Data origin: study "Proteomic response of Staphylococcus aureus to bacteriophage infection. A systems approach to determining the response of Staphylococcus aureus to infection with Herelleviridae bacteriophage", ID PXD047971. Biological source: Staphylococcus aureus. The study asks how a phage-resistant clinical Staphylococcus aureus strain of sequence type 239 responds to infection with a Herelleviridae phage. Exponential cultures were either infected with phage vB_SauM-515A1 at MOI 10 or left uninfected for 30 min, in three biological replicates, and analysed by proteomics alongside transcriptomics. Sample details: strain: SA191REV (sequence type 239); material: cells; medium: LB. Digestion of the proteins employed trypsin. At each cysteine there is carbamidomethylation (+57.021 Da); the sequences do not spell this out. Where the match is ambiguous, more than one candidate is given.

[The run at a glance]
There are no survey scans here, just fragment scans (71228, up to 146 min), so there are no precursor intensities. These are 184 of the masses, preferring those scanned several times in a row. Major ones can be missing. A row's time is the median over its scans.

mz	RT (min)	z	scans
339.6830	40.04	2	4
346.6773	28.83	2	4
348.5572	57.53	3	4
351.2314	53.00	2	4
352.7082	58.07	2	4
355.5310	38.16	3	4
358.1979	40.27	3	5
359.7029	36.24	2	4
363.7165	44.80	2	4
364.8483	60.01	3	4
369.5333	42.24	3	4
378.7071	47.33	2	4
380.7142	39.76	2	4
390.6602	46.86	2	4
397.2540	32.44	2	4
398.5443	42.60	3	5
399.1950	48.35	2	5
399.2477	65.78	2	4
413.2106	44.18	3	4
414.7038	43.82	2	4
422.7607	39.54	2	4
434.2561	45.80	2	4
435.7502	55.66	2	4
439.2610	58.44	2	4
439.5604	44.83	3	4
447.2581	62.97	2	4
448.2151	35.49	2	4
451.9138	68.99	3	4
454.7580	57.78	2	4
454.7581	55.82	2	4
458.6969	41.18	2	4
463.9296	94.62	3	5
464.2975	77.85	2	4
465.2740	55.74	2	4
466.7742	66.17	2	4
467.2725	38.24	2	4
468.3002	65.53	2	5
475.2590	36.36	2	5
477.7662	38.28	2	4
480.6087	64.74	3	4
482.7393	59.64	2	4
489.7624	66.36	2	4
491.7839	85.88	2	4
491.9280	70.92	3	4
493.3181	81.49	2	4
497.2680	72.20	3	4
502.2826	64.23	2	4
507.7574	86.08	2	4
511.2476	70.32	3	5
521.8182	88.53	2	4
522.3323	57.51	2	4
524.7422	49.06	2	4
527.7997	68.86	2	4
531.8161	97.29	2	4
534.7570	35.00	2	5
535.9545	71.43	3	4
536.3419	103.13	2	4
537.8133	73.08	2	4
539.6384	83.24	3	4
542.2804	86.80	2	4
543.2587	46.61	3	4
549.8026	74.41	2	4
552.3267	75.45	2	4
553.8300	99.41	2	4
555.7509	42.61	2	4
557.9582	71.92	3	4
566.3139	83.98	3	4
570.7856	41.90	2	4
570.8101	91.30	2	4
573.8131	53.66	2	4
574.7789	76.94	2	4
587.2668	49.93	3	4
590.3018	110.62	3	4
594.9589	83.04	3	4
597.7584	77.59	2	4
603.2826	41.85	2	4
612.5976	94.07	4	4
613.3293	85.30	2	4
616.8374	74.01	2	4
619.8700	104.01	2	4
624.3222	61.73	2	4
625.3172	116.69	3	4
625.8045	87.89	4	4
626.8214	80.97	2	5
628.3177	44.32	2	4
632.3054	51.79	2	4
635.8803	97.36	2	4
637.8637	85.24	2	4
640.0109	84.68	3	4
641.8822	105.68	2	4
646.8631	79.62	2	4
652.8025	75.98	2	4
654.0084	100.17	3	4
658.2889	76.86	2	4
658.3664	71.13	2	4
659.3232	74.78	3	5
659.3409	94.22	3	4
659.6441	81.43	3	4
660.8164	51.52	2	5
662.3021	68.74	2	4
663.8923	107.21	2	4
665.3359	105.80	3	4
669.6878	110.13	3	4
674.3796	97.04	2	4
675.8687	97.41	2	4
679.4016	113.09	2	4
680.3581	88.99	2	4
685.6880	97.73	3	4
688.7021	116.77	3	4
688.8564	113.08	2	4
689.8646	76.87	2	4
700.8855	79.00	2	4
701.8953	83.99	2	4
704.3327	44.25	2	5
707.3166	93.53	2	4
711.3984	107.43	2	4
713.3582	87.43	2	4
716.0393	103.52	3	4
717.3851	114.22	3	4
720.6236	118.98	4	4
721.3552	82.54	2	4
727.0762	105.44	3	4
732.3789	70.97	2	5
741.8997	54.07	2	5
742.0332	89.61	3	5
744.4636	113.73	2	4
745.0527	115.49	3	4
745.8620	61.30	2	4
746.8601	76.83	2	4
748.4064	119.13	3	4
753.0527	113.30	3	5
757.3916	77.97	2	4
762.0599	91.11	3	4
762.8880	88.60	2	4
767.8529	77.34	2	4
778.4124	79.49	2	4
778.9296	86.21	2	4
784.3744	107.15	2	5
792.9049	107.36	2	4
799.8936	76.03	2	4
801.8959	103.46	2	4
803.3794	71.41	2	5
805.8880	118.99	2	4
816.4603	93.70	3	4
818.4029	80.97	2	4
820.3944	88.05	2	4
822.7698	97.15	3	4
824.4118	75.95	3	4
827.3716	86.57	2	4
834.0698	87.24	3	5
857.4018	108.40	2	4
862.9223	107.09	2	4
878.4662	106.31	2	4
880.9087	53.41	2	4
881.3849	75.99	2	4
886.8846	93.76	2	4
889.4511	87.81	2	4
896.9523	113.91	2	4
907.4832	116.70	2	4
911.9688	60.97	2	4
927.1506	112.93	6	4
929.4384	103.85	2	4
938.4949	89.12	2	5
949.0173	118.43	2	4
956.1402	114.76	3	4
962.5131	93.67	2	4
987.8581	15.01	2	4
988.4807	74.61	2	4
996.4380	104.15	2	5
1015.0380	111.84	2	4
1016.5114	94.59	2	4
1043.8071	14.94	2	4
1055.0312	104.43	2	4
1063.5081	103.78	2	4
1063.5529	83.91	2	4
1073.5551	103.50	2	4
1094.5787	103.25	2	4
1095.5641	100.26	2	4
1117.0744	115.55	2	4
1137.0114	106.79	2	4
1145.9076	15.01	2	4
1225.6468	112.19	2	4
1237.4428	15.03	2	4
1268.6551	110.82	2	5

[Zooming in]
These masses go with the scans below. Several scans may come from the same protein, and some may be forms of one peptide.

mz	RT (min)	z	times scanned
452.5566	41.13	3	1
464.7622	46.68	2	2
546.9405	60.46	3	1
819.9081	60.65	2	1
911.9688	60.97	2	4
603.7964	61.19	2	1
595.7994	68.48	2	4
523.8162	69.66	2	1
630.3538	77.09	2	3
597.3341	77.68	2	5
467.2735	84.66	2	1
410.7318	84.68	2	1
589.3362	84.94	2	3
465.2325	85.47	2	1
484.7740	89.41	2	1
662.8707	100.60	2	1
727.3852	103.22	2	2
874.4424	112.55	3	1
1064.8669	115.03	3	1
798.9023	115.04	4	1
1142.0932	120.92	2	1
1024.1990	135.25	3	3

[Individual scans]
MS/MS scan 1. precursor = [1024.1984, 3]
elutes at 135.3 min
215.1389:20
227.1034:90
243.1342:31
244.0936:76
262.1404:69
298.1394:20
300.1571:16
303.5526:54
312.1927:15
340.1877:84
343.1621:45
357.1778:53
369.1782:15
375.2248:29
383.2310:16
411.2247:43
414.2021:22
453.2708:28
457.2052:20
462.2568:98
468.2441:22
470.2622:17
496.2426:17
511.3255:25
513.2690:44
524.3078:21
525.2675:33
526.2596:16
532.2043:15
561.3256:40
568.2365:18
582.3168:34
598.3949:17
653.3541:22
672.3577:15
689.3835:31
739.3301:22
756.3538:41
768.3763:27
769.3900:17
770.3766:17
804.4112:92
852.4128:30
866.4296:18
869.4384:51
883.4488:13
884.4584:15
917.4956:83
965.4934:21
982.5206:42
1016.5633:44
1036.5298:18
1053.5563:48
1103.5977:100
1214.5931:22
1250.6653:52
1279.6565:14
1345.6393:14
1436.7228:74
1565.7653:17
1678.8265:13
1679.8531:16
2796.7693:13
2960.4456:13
Annotated peaks:
215.1389 internal EI-CO
227.1034 internal PE
243.1342 internal EI
244.0936 internal EN
262.1404 y(2)
298.1394 internal APE
300.1571 b(3)
340.1877 internal PEI
343.1621 internal VEN
357.1778 internal NEI
375.2248 y(3)
411.2247 internal IAPE
414.2021 b(4)
453.2708 internal PEII
457.2052 internal ENVN
462.2568 y(4)
470.2622 internal NEII
496.2426 b(5)-NH3
513.2690 b(5)
561.3256 y(5)
582.3168 internal PEIIE
672.3577 y(6)-NH3
689.3835 y(6)
739.3301 b(7)-NH3
756.3538 b(7)
804.4112 y(7)
852.4128 b(8)-NH3
869.4384 b(8)
917.4956 y(8)
965.4934 b(9)-NH3
982.5206 b(9)
1016.5633 y(9)
1036.5298 b(10)-NH3
1053.5563 b(10)
1103.5977 y(10)
1250.6653 y(11)
1279.6565 b(12)
1436.7228 y(13)
1565.7653 y(14)
Hits:
* AVENVNEIIAPEIIEGEFSVLDQVSIDK, probability 99%
Source protein: Enolase (eno, O69174)

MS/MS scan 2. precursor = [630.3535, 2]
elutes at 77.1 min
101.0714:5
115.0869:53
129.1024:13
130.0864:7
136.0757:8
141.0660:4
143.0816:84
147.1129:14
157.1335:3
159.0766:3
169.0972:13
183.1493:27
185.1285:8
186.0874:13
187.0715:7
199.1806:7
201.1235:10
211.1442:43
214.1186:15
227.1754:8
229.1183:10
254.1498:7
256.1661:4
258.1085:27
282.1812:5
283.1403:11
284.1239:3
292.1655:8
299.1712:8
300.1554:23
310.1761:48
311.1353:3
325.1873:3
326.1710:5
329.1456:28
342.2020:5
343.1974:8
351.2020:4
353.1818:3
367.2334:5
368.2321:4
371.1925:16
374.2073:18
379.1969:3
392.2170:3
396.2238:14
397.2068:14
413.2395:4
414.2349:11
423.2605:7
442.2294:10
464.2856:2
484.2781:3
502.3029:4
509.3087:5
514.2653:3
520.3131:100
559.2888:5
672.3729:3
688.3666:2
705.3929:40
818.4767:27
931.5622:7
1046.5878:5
Annotated peaks:
101.0714 Imm-Q
115.0869 a(2)
129.1024 y(1)-H2O
130.0864 y(1)-NH3
136.0757 Imm-Y
143.0816 b(2)
147.1129 y(1)
159.0766 internal AD-CO
183.1493 internal PL-CO
186.0874 internal GQ
187.0715 internal AD
199.1806 internal LL-CO
201.1235 internal DL-CO
211.1442 internal PL
214.1186 b(3)
227.1754 internal LL
229.1183 internal DL
258.1085 internal AAD
283.1403 internal GQP
292.1655 y(2)-H2O
299.1712 internal LGQ
300.1554 internal ADL
310.1761 y(2)
311.1353 b(4)-H2O
329.1456 b(4)
342.2020 internal DLL
371.1925 internal AADL
374.2073 internal PLY
396.2238 internal LGQP
413.2395 internal ADLL
414.2349 a(5)
423.2605 y(3)
442.2294 b(5)
502.3029 y(4)-H2O
520.3131 y(4)
688.3666 y(6)-NH3
705.3929 y(6)
818.4767 y(7)
931.5622 y(8)
1046.5878 y(9)
Hits:
* AAADLLGQPLYK, probability 99%
Source protein: Enolase (eno, O69174)

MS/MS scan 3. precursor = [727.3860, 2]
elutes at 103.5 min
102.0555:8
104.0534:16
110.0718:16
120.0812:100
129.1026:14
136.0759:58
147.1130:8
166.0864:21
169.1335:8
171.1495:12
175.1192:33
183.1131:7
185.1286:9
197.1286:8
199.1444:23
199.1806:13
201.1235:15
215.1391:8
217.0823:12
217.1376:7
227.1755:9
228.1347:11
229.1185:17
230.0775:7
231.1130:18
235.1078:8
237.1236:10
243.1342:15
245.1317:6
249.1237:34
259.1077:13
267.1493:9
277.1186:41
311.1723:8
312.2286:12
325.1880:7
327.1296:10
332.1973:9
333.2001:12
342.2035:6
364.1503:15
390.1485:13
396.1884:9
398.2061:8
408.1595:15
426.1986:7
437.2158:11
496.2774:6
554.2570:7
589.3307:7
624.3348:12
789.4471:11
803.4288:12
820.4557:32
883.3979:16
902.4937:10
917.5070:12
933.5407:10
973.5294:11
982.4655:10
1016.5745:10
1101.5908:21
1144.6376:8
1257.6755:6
Annotated peaks:
102.0555 a(1)
104.0534 Imm-M
120.0812 Imm-F
129.1026 y(1)-H2O
147.1130 y(1)
228.1347 internal VGA
249.1237 a(2)
259.1077 b(2)-H2O
277.1186 b(2)
325.1880 internal PVGA
390.1485 b(3)-H2O
408.1595 b(3)
496.2774 y(4)
589.3307 y(11)^2
624.3348 y(6)
803.4288 y(8)-NH3
820.4557 y(8)
933.5407 y(9)
Hits:
* EFMILPVGATTFK, probability 90%
Source protein: Enolase (eno, O69174)

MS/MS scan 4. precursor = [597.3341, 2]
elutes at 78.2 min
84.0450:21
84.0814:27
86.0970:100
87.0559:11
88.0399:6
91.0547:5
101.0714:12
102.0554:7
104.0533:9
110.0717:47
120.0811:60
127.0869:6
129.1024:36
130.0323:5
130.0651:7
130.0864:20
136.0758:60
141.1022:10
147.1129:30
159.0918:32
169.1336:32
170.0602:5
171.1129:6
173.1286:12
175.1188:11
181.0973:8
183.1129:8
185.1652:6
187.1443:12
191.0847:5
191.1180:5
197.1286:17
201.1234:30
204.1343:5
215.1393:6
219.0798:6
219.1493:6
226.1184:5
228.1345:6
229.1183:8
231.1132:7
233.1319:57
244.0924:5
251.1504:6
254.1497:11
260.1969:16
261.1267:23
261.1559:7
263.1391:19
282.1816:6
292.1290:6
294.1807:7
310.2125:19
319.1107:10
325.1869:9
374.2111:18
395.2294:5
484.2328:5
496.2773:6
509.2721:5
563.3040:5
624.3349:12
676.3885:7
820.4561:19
Compared with scan 3, this peptide measures about 260.10 Da lighter. Recurring here: scan 3's y(1), y(4), y(6) and y(8).
Annotated peaks:
84.0814 Imm-K-NH3
86.0970 Imm-L/I
104.0533 Imm-M
120.0811 Imm-F
129.1024 y(1)-H2O
130.0864 y(1)-NH3
147.1129 y(1)
197.1286 b(2)-CH4SO
228.1345 internal VGA
233.1319 a(2)
254.1497 internal PVG
261.1267 b(2)
294.1807 y(2)
310.2125 b(3)-CH4SO
325.1869 internal PVGA
374.2111 b(3)
395.2294 y(3)
496.2773 y(4)
624.3349 y(6)
820.4561 y(8)
Hits:
* M[Oxidation]ILPVGATTFK, probability 99%
Source protein: Enolase (eno, O69174)

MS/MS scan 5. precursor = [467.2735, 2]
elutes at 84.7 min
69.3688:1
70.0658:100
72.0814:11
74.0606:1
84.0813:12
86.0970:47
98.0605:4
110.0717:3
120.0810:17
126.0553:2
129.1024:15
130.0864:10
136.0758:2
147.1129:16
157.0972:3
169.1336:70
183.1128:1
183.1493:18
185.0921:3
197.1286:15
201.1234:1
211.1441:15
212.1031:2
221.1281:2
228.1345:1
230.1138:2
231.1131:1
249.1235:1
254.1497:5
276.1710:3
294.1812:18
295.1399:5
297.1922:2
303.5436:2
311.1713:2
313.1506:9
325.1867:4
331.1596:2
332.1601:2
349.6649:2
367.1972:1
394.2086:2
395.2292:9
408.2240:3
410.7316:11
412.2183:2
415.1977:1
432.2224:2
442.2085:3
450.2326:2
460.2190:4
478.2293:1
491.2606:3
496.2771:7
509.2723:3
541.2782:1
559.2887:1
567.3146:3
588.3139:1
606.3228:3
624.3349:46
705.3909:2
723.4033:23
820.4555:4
Relative to scan 3, the neutral mass is about 520.22 Da lighter. Shared peaks include that scan's y(1), y(4), y(6) and y(8).
Annotated peaks:
70.0658 Imm-P
72.0814 Imm-V
74.0606 Imm-T
84.0813 Imm-K-NH3
86.0970 Imm-L/I
120.0810 Imm-F
129.1024 y(1)-H2O
130.0864 y(1)-NH3
147.1129 y(1)
157.0972 internal VG
169.1336 internal PV-CO
183.1493 a(2)
197.1286 internal PV
211.1441 b(2)
212.1031 internal GAT-H2O
221.1281 internal TF-CO
228.1345 internal VGA
230.1138 internal GAT
231.1131 internal TF-H2O
249.1235 internal TF
254.1497 internal PVG
276.1710 y(2)-H2O
294.1812 y(2)
325.1867 internal PVGA
331.1596 internal GATT
395.2292 y(3)
410.7316 y(8)^2
496.2771 y(4)
567.3146 y(5)
606.3228 y(6)-H2O
624.3349 y(6)
705.3909 y(7)-H2O
723.4033 y(7)
820.4555 y(8)
Hits:
* LPVGATTFK, probability 99%
Source protein: Enolase (eno, O69174)

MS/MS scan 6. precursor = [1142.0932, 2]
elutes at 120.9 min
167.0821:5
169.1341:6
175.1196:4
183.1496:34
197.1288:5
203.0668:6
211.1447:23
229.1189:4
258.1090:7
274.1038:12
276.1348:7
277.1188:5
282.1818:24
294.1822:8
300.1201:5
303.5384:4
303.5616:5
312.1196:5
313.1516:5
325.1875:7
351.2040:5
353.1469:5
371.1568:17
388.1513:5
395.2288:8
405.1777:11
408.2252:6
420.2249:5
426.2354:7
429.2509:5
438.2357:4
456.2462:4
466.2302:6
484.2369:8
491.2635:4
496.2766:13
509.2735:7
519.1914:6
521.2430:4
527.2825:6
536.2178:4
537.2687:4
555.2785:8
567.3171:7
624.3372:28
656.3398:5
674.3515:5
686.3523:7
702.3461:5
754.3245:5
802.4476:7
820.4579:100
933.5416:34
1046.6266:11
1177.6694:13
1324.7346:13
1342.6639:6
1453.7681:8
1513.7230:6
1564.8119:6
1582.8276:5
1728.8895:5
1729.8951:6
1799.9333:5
Against scan 3, the neutral mass is about 829.41 Da heavier. Shared peaks include that scan's y(4), y(6), y(8) and y(9).
Annotated peaks:
169.1341 internal PV-CO
183.1496 internal PI-CO
197.1288 internal PV
203.0668 b(2)
211.1447 internal PI
258.1090 internal QE
274.1038 b(3)
276.1348 internal FQ
277.1188 internal EF
282.1818 internal API
294.1822 y(2)
325.1875 internal PVGA
353.1469 b(4)-H2O
371.1568 b(4)
395.2288 y(3)
405.1777 internal FQE
426.2354 internal PVGAT
429.2509 internal PIAF
456.2462 a(5)
466.2302 b(5)-H2O
484.2369 b(5)
496.2766 y(4)
521.2430 internal EFMI
527.2825 a(6)
536.2178 internal QEFM
537.2687 b(6)-H2O
555.2785 b(6)
567.3171 y(5)
624.3372 y(6)
674.3515 a(7)
686.3523 internal PIAFQE
702.3461 b(7)
802.4476 y(8)-H2O
820.4579 y(8)
933.5416 y(9)
1046.6266 y(10)
1177.6694 y(11)
1324.7346 y(12)
1453.7681 y(13)
1564.8119 y(14)-NH3
1728.8895 y(15)
1729.8951 y(15) 13C
1799.9333 y(16)
Hits:
* SDAPIAFQEFMILPVGATTFK, probability 99%
Source protein: Enolase (eno, O69174)

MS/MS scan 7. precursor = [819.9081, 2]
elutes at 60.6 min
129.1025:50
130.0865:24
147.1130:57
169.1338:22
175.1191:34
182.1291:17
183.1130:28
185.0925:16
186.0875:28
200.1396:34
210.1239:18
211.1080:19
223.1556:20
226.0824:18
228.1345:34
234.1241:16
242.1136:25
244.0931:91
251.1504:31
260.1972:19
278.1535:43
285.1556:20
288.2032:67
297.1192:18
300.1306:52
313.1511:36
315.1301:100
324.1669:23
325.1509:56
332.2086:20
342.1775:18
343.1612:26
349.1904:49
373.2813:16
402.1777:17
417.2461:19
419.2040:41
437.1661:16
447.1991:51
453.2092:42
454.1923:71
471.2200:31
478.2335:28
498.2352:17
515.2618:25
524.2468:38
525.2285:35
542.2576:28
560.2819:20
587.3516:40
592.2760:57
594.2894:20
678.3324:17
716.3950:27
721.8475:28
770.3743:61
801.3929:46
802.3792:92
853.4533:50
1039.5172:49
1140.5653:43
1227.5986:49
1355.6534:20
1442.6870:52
Annotated peaks:
169.1338 a(2)
175.1191 y(1)
242.1136 internal PSG
288.2032 y(2)
313.1511 internal PSGA
417.2461 y(3)
453.2092 b(10)-H2O^2
587.3516 y(5)
678.3324 y(13)^2
716.3950 y(6)
721.8475 y(14)^2
770.3743 y(15)^2
853.4533 y(7)
1039.5172 y(9)
1140.5653 y(10)
1227.5986 y(11)
1355.6534 y(13)
1442.6870 y(14)
Hits:
* VPSGASTGEHEAVELR, probability 99%
Source protein: Enolase (eno, O69174)

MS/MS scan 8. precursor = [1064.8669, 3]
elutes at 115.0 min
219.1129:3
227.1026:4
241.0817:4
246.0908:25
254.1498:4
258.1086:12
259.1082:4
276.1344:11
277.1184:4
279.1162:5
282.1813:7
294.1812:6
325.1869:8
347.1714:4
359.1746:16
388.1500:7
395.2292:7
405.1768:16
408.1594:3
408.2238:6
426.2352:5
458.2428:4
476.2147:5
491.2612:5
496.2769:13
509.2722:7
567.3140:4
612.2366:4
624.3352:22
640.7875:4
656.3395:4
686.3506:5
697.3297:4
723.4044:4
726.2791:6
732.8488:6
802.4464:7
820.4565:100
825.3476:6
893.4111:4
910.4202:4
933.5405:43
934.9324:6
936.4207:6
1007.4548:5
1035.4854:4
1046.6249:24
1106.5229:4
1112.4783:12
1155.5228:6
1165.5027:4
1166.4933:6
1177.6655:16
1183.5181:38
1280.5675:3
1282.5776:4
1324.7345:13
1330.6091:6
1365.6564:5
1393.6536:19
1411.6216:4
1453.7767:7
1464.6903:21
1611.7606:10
Against scan 6, the neutral mass is about 909.41 Da heavier. Shared peaks include scan 6's y(5), y(6), y(8), y(9), y(10), y(11), y(12) and y(13). Shifted by that mass: that scan's b(2) to 1112.4783 (b(11) here), b(3) to 1183.5181 (b(12) here), b(4) to 1280.5675 (b(13) here), b(5) to 1393.6536 (b(14) here), b(6) to 1464.6903 (b(15) here).
Annotated peaks:
219.1129 internal AF
246.0908 b(2)
254.1498 internal PVG
258.1086 internal QE
259.1082 internal EF-H2O
276.1344 internal FQ
277.1184 internal EF
279.1162 internal FM
282.1813 internal API
294.1812 y(2)
325.1869 internal PVGA
347.1714 internal AFQ
359.1746 b(3)
395.2292 y(3)
405.1768 internal FQE
408.1594 internal EFM
426.2352 internal PVGAT
458.2428 b(4)
476.2147 internal AFQE
496.2769 y(4)
567.3140 y(5)
624.3352 y(6)
640.7875 b(13)^2
686.3506 internal PIAFQE
697.3297 b(14)^2
723.4044 y(7)
732.8488 b(15)^2
802.4464 y(8)-H2O
820.4565 y(8)
910.4202 b(9)
933.5405 y(9)
934.9324 b(18)^2
1046.6249 y(10)
1112.4783 b(11)
1155.5228 a(12)
1165.5027 b(12)-H2O
1166.4933 b(12)-NH3
1177.6655 y(11)
1183.5181 b(12)
1280.5675 b(13)
1324.7345 y(12)
1365.6564 a(14)
1393.6536 b(14)
1453.7767 y(13)
1464.6903 b(15)
1611.7606 b(16)
Hits:
* MNIVNGGSHSDAPIAFQEFMILPVGATTFK, probability 99%
Source protein: Enolase (eno, O69174)

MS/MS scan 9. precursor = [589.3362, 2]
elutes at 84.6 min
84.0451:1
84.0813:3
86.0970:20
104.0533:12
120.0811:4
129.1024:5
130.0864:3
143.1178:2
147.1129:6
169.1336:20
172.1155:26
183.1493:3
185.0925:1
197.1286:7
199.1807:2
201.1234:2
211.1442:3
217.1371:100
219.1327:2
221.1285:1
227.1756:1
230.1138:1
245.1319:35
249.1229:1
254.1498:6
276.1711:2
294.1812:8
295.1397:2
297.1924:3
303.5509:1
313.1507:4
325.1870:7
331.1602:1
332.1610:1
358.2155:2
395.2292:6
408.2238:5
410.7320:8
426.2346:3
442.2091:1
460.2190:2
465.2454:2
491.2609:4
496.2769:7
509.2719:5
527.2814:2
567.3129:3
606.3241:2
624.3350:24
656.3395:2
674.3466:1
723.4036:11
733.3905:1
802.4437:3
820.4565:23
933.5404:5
Relative to scan 4, the neutral mass is about 16.00 Da lighter. Shared peaks include that scan's y(1), y(2), y(3), y(4), y(6) and y(8). Shifted by that mass: scan 4's b(2) to 245.1319, b(3) to 358.2155.
Annotated peaks:
84.0813 Imm-K-NH3
86.0970 Imm-L/I
104.0533 Imm-M
120.0811 Imm-F
129.1024 y(1)-H2O
130.0864 y(1)-NH3
147.1129 y(1)
169.1336 internal PV-CO
183.1493 internal LP-CO
197.1286 internal PV
199.1807 internal IL-CO
211.1442 internal LP
217.1371 a(2)
221.1285 internal TF-CO
227.1756 internal IL
230.1138 internal GAT
245.1319 b(2)
249.1229 internal TF
254.1498 internal PVG
276.1711 y(2)-H2O
294.1812 y(2)
325.1870 internal PVGA
331.1602 internal GATT
358.2155 b(3)
395.2292 y(3)
410.7320 y(8)^2
426.2346 internal PVGAT
496.2769 y(4)
527.2814 internal PVGATT
567.3129 y(5)
606.3241 y(6)-H2O
624.3350 y(6)
723.4036 y(7)
802.4437 y(8)-H2O
820.4565 y(8)
933.5404 y(9)
Hits:
* MILPVGATTFK, probability 99%
Source protein: Enolase (eno, O69174)

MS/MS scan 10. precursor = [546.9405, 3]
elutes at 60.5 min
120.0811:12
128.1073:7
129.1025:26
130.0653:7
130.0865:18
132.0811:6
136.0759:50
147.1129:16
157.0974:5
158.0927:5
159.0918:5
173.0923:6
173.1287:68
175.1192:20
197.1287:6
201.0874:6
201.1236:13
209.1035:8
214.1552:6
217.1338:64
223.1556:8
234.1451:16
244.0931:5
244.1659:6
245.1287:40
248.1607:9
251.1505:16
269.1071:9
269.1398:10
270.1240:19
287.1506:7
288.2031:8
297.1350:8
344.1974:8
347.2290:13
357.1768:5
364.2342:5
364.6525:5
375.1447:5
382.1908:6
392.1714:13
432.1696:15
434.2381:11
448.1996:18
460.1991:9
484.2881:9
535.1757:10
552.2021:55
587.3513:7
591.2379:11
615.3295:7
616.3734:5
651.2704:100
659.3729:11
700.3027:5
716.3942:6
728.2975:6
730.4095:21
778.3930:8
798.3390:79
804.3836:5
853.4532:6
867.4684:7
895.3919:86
Same neutral mass as scan 7, in a different charge state and at about the same time. Recurring here: that scan's y(1), y(2), y(5), y(6) and y(7).
Annotated peaks:
158.0927 y(1)-NH3
175.1192 y(1)
197.1287 b(2)
288.2031 y(2)
587.3513 y(5)
716.3942 y(6)
853.4532 y(7)
Hits:
* VPSGASTGEHEAVELR, probability 85%
Source protein: Enolase (eno, O69174)

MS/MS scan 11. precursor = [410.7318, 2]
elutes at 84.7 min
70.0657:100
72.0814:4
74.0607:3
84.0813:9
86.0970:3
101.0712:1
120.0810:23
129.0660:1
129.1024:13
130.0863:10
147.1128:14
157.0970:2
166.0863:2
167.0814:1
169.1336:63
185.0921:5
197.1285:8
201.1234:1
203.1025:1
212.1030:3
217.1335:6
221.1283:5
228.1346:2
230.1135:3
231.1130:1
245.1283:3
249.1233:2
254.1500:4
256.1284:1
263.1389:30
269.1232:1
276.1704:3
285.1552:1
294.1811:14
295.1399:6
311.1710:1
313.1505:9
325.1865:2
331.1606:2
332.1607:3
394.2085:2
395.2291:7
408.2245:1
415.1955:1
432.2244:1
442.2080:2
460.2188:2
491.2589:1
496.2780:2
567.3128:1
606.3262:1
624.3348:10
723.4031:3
Relative to scan 5, the neutral mass is about 113.08 Da lighter. The peaks in common include that scan's y(1), y(2), y(3), y(4), y(5), y(6) and y(7).
Annotated peaks:
70.0657 Imm-P
72.0814 Imm-V
74.0607 Imm-T
84.0813 Imm-K-NH3
101.0712 internal GA-CO
120.0810 Imm-F
129.0660 internal GA
129.1024 y(1)-H2O
130.0863 y(1)-NH3
147.1128 y(1)
157.0970 internal VG
169.1336 a(2)
185.0921 internal TT-H2O
197.1285 b(2)
203.1025 internal TT
212.1030 internal GAT-H2O
221.1283 internal TF-CO
228.1346 internal VGA
230.1135 internal GAT
231.1130 internal TF-H2O
249.1233 internal TF
254.1500 b(3)
276.1704 y(2)-H2O
294.1811 y(2)
325.1865 b(4)
331.1606 internal GATT
395.2291 y(3)
408.2245 b(5)-H2O
496.2780 y(4)
567.3128 y(5)
606.3262 y(6)-H2O
624.3348 y(6)
723.4031 y(7)
Hits:
* PVGATTFK, probability 99%
Source protein: Enolase (eno, O69174)

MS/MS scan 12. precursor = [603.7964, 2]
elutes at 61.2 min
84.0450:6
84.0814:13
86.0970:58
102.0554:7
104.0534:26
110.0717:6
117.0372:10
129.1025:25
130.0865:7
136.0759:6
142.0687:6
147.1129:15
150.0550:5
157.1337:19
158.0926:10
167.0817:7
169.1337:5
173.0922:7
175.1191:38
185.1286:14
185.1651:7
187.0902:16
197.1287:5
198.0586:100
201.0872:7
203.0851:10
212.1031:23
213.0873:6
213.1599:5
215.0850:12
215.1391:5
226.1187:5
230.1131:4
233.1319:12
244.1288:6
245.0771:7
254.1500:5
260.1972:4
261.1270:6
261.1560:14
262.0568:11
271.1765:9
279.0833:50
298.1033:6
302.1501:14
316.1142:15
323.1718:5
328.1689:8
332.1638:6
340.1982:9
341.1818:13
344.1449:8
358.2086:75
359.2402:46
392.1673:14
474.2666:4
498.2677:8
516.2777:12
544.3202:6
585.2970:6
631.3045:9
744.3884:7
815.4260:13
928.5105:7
Annotated peaks:
84.0814 Imm-K-NH3
86.0970 Imm-L/I
104.0534 Imm-M
129.1025 y(1)-H2O
130.0865 y(1)-NH3
147.1129 y(1)
215.0850 b(2)-CH4SO
244.1288 y(2)-NH3
261.1560 y(2)
279.0833 b(2)
328.1689 b(3)-CH4SO
332.1638 internal M[Oxidation]IA
340.1982 y(3)-H2O
341.1818 y(3)-NH3
358.2086 y(3)
392.1673 b(3)
498.2677 y(5)-H2O
516.2777 y(5)
631.3045 y(6)
744.3884 y(7)
815.4260 y(8)
928.5105 y(9)
Hits:
* MM[Oxidation]IALDGTPNK, probability 65%
* M[Oxidation]MIALDGTPNK, probability 35%
Localization is not certain.
Source protein: Enolase (eno, O69174)

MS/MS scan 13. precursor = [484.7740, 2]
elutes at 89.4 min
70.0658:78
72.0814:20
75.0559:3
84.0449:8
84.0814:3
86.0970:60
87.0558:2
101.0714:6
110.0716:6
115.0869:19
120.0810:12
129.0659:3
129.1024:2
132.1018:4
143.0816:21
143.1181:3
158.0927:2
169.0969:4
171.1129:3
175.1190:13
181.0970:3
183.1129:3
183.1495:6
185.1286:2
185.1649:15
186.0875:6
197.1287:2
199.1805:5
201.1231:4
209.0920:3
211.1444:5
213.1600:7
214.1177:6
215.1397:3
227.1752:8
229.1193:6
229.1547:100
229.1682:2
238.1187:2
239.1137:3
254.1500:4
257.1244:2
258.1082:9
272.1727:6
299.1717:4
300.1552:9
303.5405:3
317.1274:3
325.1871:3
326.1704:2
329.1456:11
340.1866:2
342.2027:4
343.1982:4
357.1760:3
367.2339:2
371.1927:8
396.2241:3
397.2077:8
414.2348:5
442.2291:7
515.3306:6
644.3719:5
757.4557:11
Compared with scan 2, this peptide measures about 291.16 Da lighter. Shared peaks include scan 2's b(2), b(3), b(4) and b(5). Moved by the same mass: scan 2's y(3) to 132.1018 (y(1) here), y(4) to 229.1547 (y(2) here), y(6) to 414.2348 (y(4) here).
Annotated peaks:
70.0658 Imm-P
84.0449 Imm-Q-NH3
86.0970 Imm-L/I
101.0714 Imm-Q
115.0869 a(2)
132.1018 y(1)
143.0816 b(2)
143.1181 internal LG-CO
158.0927 internal GQ-CO
171.1129 internal LG
186.0875 internal GQ
199.1805 internal LL-CO
201.1231 internal DL-CO
211.1444 y(2)-H2O
214.1177 b(3)
227.1752 internal LL
229.1193 internal DL
229.1547 y(2)
258.1082 internal AAD
299.1717 internal LGQ
300.1552 internal ADL
329.1456 b(4)
340.1866 y(3)-NH3
342.2027 internal DLL
371.1927 internal AADL
396.2241 y(4)-H2O
397.2077 y(4)-NH3
414.2348 y(4)
442.2291 b(5)
Hits:
* AAADLLGQPL, probability 99%
Source protein: Enolase (eno, O69174)

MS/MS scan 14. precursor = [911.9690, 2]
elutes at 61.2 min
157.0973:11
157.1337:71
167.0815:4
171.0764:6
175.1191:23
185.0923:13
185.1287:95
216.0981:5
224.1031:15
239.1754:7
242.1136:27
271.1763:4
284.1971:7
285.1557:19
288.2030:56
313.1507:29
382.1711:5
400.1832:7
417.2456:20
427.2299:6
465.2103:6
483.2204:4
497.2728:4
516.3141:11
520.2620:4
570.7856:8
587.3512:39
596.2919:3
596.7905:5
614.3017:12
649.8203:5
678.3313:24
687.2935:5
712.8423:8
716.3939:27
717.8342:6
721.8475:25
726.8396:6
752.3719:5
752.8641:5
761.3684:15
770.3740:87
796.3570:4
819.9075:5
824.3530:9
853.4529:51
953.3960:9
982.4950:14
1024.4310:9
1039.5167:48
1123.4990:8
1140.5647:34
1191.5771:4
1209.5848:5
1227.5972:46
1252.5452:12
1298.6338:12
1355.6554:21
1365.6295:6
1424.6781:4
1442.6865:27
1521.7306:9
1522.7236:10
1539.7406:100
Relative to scan 7, the neutral mass is about 184.12 Da heavier. Recurring here: that scan's y(9), y(10), y(11), y(13), y(13)^2, y(14), y(14)^2 and y(15)^2.
Annotated peaks:
157.0973 internal PS-CO
157.1337 a(2)
167.0815 internal PS-H2O
175.1191 y(1)
185.0923 internal PS
185.1287 b(2)
216.0981 internal SGA
224.1031 internal PSG-H2O
242.1136 internal PSG
271.1763 y(2)-NH3
284.1971 b(3)
288.2030 y(2)
313.1507 internal PSGA
400.1832 internal PSGAS
417.2456 y(3)
516.3141 y(4)
520.2620 y(9)^2
570.7856 y(10)^2
587.3512 y(5)
614.3017 y(11)^2
649.8203 y(12)^2
678.3313 y(13)^2
712.8423 y(14)-H2O^2
716.3939 y(6)
721.8475 y(14)^2
761.3684 y(15)-H2O^2
770.3740 y(15)^2
819.9075 y(16)^2
853.4529 y(7)
982.4950 y(8)
1039.5167 y(9)
1140.5647 y(10)
1209.5848 y(11)-H2O
1227.5972 y(11)
1298.6338 y(12)
1355.6554 y(13)
1424.6781 y(14)-H2O
1442.6865 y(14)
1521.7306 y(15)-H2O
1522.7236 y(15)-NH3
1539.7406 y(15)
Hits:
* ALVPSGASTGEHEAVELR, probability 99%
Source protein: Enolase (eno, O69174)

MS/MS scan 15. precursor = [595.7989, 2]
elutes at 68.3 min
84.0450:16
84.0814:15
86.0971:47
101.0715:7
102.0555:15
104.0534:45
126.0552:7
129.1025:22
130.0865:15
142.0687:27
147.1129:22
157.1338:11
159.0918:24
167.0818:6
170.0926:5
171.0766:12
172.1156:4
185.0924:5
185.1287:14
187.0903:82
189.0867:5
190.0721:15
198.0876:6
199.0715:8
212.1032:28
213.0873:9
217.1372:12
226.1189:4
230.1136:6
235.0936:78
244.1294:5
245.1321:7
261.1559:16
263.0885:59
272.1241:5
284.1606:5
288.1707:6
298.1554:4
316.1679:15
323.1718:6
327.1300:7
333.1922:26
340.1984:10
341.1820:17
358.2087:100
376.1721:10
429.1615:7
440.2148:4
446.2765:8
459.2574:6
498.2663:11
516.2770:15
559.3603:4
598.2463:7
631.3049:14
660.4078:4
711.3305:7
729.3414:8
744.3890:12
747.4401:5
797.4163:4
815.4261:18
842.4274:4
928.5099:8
Annotated peaks:
84.0814 Imm-K-NH3
86.0971 Imm-L/I
104.0534 Imm-M
129.1025 y(1)-H2O
130.0865 y(1)-NH3
147.1129 y(1)
157.1338 internal IA-CO
185.1287 internal IA
212.1032 internal PN
217.1372 internal MI-CO
235.0936 a(2)
244.1294 y(2)-NH3
245.1321 internal MI
261.1559 y(2)
263.0885 b(2)
316.1679 internal MIA
340.1984 y(3)-H2O
341.1820 y(3)-NH3
358.2087 y(3)
376.1721 b(3)
459.2574 y(4)
498.2663 y(5)-H2O
516.2770 y(5)
631.3049 y(6)
744.3890 y(7)
797.4163 y(8)-H2O
815.4261 y(8)
928.5099 y(9)
Hits:
* MMIALDGTPNK, probability 99%
Source protein: Enolase (eno, O69174)

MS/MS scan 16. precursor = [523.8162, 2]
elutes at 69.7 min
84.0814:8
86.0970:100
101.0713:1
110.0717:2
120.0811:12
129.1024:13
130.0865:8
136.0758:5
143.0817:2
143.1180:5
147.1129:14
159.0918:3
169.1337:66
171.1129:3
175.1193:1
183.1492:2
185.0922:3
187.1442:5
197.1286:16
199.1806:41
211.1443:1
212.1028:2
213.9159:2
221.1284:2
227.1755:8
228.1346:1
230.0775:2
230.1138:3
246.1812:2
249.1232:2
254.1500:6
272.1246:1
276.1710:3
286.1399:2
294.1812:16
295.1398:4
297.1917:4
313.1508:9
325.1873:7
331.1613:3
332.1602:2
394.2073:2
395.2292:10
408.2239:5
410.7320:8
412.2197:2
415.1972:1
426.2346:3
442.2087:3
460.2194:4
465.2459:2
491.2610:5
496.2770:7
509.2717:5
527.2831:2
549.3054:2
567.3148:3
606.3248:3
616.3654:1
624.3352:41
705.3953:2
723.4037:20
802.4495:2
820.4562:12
Against scan 5, this peptide measures about 113.09 Da heavier. Recurring here: scan 5's y(2), y(3), y(4), y(5), y(6), y(7), y(8) and y(8)^2.
Annotated peaks:
84.0814 Imm-K-NH3
86.0970 Imm-L/I
120.0811 Imm-F
129.1024 y(1)-H2O
130.0865 y(1)-NH3
147.1129 y(1)
169.1337 internal PV-CO
183.1492 internal LP-CO
197.1286 internal PV
199.1806 a(2)
211.1443 internal LP
212.1028 internal GAT-H2O
221.1284 internal TF-CO
227.1755 b(2)
228.1346 internal VGA
230.1138 internal GAT
249.1232 internal TF
254.1500 internal PVG
276.1710 y(2)-H2O
294.1812 y(2)
325.1873 internal PVGA
331.1613 internal GATT
395.2292 y(3)
410.7320 y(8)^2
426.2346 internal PVGAT
496.2770 y(4)
527.2831 internal PVGATT
549.3054 y(5)-H2O
567.3148 y(5)
606.3248 y(6)-H2O
624.3352 y(6)
705.3953 y(7)-H2O
723.4037 y(7)
802.4495 y(8)-H2O
820.4562 y(8)
Hits:
* ILPVGATTFK, probability 99%
Source protein: Enolase (eno, O69174)

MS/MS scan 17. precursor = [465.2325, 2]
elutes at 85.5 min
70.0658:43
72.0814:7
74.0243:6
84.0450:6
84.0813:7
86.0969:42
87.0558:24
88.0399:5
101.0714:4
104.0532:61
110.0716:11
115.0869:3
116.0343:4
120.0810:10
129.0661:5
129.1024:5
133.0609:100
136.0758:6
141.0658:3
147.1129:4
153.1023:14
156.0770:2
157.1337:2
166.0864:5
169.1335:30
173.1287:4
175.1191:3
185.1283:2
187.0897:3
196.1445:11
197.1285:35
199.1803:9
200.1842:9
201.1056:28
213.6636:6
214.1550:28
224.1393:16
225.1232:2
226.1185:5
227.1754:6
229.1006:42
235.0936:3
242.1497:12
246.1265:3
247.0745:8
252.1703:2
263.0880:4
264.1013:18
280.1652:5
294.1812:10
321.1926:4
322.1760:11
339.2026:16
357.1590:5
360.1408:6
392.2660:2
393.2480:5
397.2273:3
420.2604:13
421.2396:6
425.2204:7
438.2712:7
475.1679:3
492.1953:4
Annotated peaks:
70.0658 Imm-P
72.0814 Imm-V
84.0450 Imm-Q-NH3
86.0969 Imm-L/I
87.0558 Imm-N
101.0714 a(1)
104.0532 Imm-M
116.0343 y(1)-NH3
133.0609 y(1)
169.1335 internal PV-CO
197.1285 internal PV
201.1056 internal PM-CO
214.1550 a(2)
224.1393 b(2)-H2O
225.1232 b(2)-NH3
229.1006 internal PM
235.0936 internal MM-CO
242.1497 b(2)
247.0745 y(2)-NH3
263.0880 internal MM
264.1013 y(2)
294.1812 internal PVP
321.1926 b(3)-H2O
322.1760 b(3)-NH3
339.2026 b(3)
360.1408 internal PMM
420.2604 b(4)-H2O
425.2204 internal PVPM
438.2712 b(4)
475.1679 y(4)-NH3
492.1953 y(4)
Hits:
* QLPVPMMN, probability 98%
Source protein: Enolase (eno, O69174)

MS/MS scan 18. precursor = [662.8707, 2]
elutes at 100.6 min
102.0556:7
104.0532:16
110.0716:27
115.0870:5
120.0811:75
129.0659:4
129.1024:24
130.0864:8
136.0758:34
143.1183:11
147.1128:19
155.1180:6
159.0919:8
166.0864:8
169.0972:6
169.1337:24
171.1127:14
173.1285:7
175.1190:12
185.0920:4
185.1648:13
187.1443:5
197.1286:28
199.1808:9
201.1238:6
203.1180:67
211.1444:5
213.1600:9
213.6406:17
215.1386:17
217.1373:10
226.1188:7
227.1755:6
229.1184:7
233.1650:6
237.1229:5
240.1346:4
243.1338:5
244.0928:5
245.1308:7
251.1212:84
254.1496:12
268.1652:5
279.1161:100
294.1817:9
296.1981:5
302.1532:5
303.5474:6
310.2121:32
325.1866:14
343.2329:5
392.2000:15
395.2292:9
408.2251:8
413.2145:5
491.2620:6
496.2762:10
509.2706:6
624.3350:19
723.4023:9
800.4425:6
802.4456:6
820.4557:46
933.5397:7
Compared with scan 3, this peptide measures about 129.03 Da lighter. Shared peaks include that scan's y(1), y(4), y(6), y(8) and y(9).
Annotated peaks:
104.0532 Imm-M
120.0811 Imm-F
129.0659 internal GA
129.1024 y(1)-H2O
130.0864 y(1)-NH3
147.1128 y(1)
169.1337 internal PV-CO
197.1286 internal PV
199.1808 internal IL-CO
211.1444 internal LP
217.1373 internal MI-CO
227.1755 internal IL
245.1308 internal MI
251.1212 a(2)
254.1496 internal PVG
279.1161 b(2)
294.1817 y(2)
310.2121 internal LPV
325.1866 internal PVGA
392.2000 b(3)
395.2292 y(3)
496.2762 y(4)
624.3350 y(6)
723.4023 y(7)
802.4456 y(8)-H2O
820.4557 y(8)
933.5397 y(9)
Hits:
* FMILPVGATTFK, probability 99%
Source protein: Enolase (eno, O69174)

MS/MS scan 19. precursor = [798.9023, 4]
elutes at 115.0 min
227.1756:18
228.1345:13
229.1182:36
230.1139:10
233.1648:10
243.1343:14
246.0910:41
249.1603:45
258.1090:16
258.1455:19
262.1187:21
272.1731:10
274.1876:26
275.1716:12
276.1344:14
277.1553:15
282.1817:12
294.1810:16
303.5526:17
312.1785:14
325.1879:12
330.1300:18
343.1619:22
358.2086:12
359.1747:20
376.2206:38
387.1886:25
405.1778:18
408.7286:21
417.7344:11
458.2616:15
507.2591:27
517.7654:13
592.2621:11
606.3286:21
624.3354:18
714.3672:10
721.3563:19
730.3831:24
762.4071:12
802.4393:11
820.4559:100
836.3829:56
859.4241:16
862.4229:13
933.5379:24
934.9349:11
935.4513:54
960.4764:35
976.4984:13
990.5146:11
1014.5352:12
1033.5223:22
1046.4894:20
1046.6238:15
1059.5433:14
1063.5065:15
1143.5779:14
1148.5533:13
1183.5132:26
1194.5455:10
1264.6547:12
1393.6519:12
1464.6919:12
The same neutral mass as scan 8, at another charge and at about the same time. Recurring here: that scan's b(14), b(15), b(18)^2, y(2), y(6), y(8), y(9) and y(10).
Annotated peaks:
228.1345 internal VGA
230.1139 internal GAT
246.0910 b(2)
277.1553 y(2)-NH3
282.1817 internal API
294.1810 y(2)
325.1879 internal PVGA
359.1747 b(3)
405.1778 internal FQE
592.2621 b(12)^2
606.3286 y(6)-H2O
624.3354 y(6)
802.4393 y(8)-H2O
820.4559 y(8)
933.5379 y(9)
934.9349 b(18)^2
1046.6238 y(10)
1183.5132 b(12)
1393.6519 b(14)
1464.6919 b(15)
Hits:
* MNIVNGGSHSDAPIAFQEFMILPVGATTFK, probability 90%
Source protein: Enolase (eno, O69174)

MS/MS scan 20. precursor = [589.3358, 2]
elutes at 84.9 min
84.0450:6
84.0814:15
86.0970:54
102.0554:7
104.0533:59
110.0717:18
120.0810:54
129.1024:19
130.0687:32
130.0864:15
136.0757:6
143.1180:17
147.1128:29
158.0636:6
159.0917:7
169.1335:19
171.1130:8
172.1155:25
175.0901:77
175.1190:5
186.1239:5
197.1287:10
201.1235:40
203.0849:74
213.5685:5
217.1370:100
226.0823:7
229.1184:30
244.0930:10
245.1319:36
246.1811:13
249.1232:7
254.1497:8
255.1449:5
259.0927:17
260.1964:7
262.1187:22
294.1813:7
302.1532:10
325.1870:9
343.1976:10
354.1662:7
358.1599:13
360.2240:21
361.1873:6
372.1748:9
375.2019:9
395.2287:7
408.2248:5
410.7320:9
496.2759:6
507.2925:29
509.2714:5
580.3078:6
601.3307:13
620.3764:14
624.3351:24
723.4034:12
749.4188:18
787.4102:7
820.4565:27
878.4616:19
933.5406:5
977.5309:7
The same precursor as scan 9 and at about the same time. The peaks in common include scan 9's y(2), y(3), y(4), y(6), y(7), y(8), y(8)^2 and y(9).
Annotated peaks:
84.0814 Imm-K-NH3
86.0970 Imm-L/I
104.0533 Imm-M
120.0810 Imm-F
129.1024 y(1)-H2O
130.0864 y(1)-NH3
147.1128 y(1)
217.1370 a(2)
245.1319 b(2)
254.1497 internal PVG
294.1813 y(2)
325.1870 internal PVGA
395.2287 y(3)
410.7320 y(8)^2
496.2759 y(4)
624.3351 y(6)
723.4034 y(7)
820.4565 y(8)
933.5406 y(9)
Hits:
* MILPVGATTFK, probability 99%
Source protein: Enolase (eno, O69174)

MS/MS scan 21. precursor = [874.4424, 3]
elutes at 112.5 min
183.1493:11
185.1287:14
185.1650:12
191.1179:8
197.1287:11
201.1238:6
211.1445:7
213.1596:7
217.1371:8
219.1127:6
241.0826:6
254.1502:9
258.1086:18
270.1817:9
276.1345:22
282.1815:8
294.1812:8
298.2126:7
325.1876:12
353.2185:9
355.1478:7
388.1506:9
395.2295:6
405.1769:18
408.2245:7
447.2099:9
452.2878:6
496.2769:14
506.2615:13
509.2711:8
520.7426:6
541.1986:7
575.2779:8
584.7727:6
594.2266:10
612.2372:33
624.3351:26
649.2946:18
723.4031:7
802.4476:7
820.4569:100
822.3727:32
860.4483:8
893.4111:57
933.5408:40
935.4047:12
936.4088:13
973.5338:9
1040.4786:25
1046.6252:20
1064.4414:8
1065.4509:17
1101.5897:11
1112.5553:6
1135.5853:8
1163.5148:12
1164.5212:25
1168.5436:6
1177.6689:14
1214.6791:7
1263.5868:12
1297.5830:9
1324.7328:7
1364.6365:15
Relative to scan 6, this peptide measures about 338.13 Da heavier. Shared peaks include that scan's y(3), y(4), y(6), y(8), y(9), y(10), y(11) and y(12). Moved by the same mass: scan 6's b(2) to 541.1986 (b(6) here), b(3) to 612.2372 (b(7) here), b(5) to 822.3727 (b(9) here), b(6) to 893.4111 (b(10) here), b(7) to 1040.4786 (b(11) here).
Annotated peaks:
183.1493 internal PI-CO
185.1287 internal IA
191.1179 internal AF-CO
197.1287 internal PV
211.1445 internal PI
219.1127 internal AF
254.1502 internal PVG
258.1086 internal QE
276.1345 internal FQ
282.1815 internal API
294.1812 y(2)
325.1876 internal PVGA
353.2185 internal APIA
355.1478 b(8)^2
395.2295 y(3)
405.1769 internal FQE
447.2099 b(10)^2
496.2769 y(4)
520.7426 b(11)^2
541.1986 b(6)
584.7727 b(12)^2
594.2266 b(7)-H2O
612.2372 b(7)
624.3351 y(6)
649.2946 b(13)^2
723.4031 y(7)
802.4476 y(8)-H2O
820.4569 y(8)
822.3727 b(9)
893.4111 b(10)
933.5408 y(9)
1040.4786 b(11)
1046.6252 y(10)
1168.5436 b(12)
1177.6689 y(11)
1297.5830 b(13)
1324.7328 y(12)
Hits:
* GGSHSDAPIAFQEFMILPVGATTFK, probability 99%
Source protein: Enolase (eno, O69174)

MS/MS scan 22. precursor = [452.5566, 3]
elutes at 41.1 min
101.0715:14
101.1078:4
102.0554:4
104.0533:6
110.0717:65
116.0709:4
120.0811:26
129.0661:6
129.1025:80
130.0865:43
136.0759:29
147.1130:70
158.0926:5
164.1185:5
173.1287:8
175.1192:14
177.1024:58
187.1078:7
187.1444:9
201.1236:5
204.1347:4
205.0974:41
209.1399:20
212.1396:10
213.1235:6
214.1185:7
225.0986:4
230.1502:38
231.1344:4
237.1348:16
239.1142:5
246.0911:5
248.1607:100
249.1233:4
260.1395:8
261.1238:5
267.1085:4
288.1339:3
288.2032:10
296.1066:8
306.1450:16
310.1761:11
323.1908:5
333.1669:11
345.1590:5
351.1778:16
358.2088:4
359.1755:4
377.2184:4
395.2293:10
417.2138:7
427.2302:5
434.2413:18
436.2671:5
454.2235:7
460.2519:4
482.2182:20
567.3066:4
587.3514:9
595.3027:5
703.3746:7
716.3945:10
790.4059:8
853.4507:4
Against scan 10, the neutral mass is about 283.15 Da lighter. Recurring here: that scan's y(1), y(2), y(5), y(6) and y(7).
Annotated peaks:
101.0715 a(2)
102.0554 Imm-E
110.0717 Imm-H
129.0661 b(2)
158.0926 y(1)-NH3
175.1192 y(1)
288.2032 y(2)
427.2302 y(7)^2
587.3514 y(5)
716.3945 y(6)
853.4507 y(7)
Hits:
* GASTGEHEAVELR, probability 75%
Source protein: Enolase (eno, O69174), if the peptide is right

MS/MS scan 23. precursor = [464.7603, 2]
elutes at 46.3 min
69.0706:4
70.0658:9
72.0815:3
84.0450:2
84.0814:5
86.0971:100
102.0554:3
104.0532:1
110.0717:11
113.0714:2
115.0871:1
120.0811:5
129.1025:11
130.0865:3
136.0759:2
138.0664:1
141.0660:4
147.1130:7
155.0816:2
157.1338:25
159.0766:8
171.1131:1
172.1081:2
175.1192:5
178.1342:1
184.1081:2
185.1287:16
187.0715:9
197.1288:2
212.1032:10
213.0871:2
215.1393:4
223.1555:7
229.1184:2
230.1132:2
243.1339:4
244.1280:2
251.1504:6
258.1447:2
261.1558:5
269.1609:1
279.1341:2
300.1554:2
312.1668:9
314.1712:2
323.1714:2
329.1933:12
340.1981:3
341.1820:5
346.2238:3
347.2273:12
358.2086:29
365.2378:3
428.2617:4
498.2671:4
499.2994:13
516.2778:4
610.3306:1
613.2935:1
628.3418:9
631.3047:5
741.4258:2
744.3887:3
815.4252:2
Against scan 15, the neutral mass is about 262.08 Da lighter. Shared peaks include scan 15's y(1), y(2), y(3), y(5), y(6), y(7) and y(8).
Annotated peaks:
70.0658 Imm-P
84.0814 Imm-K-NH3
86.0971 Imm-L/I
129.1025 y(1)-H2O
130.0865 y(1)-NH3
141.0660 internal GT-H2O
147.1130 y(1)
157.1338 a(2)
159.0766 internal GT
184.1081 internal PN-CO
185.1287 b(2)
212.1032 internal PN
229.1184 internal LD
244.1280 y(2)-NH3
261.1558 y(2)
300.1554 internal ALD
340.1981 y(3)-H2O
341.1820 y(3)-NH3
358.2086 y(3)
498.2671 y(5)-H2O
516.2778 y(5)
613.2935 y(6)-H2O
631.3047 y(6)
744.3887 y(7)
815.4252 y(8)
Hits:
* IALDGTPNK, probability 99%
Source protein: Enolase (eno, O69174)

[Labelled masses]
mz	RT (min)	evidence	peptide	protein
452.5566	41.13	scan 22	GASTGEHEAVELR (uncertain)	eno, if the peptide is right
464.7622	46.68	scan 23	IALDGTPNK	eno
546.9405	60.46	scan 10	VPSGASTGEHEAVELR	eno
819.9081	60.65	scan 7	VPSGASTGEHEAVELR	eno
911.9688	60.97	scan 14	ALVPSGASTGEHEAVELR	eno
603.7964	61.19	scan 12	MM[Oxidation]IALDGTPNK (site uncertain)	eno
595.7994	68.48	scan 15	MMIALDGTPNK	eno
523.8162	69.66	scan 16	ILPVGATTFK	eno
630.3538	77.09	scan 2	AAADLLGQPLYK	eno
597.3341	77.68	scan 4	M[Oxidation]ILPVGATTFK	eno
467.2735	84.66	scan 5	LPVGATTFK	eno
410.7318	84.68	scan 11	PVGATTFK	eno
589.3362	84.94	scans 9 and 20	MILPVGATTFK	eno
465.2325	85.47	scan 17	QLPVPMMN	eno
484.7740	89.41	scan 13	AAADLLGQPL	eno
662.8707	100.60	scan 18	FMILPVGATTFK	eno
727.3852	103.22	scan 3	EFMILPVGATTFK	eno
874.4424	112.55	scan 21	GGSHSDAPIAFQEFMILPVGATTFK	eno
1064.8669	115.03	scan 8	MNIVNGGSHSDAPIAFQEFMILPVGATTFK	eno
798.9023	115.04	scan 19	MNIVNGGSHSDAPIAFQEFMILPVGATTFK	eno
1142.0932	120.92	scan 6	SDAPIAFQEFMILPVGATTFK	eno
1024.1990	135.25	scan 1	AVENVNEIIAPEIIEGEFSVLDQVSIDK	eno

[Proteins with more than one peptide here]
- Scans 1, 2, 3, 4, 5, 6, 7, 8, 9, 10, 11, 12, 13, 14, 15, 16, 17, 18, 19, 20, 21 and 23: 17 peptides of Enolase (eno, O69174). These scans cover residues 35-52, 67-105, 123-134 and 143-178 of its 434 residues. Scan 22 may belong here too.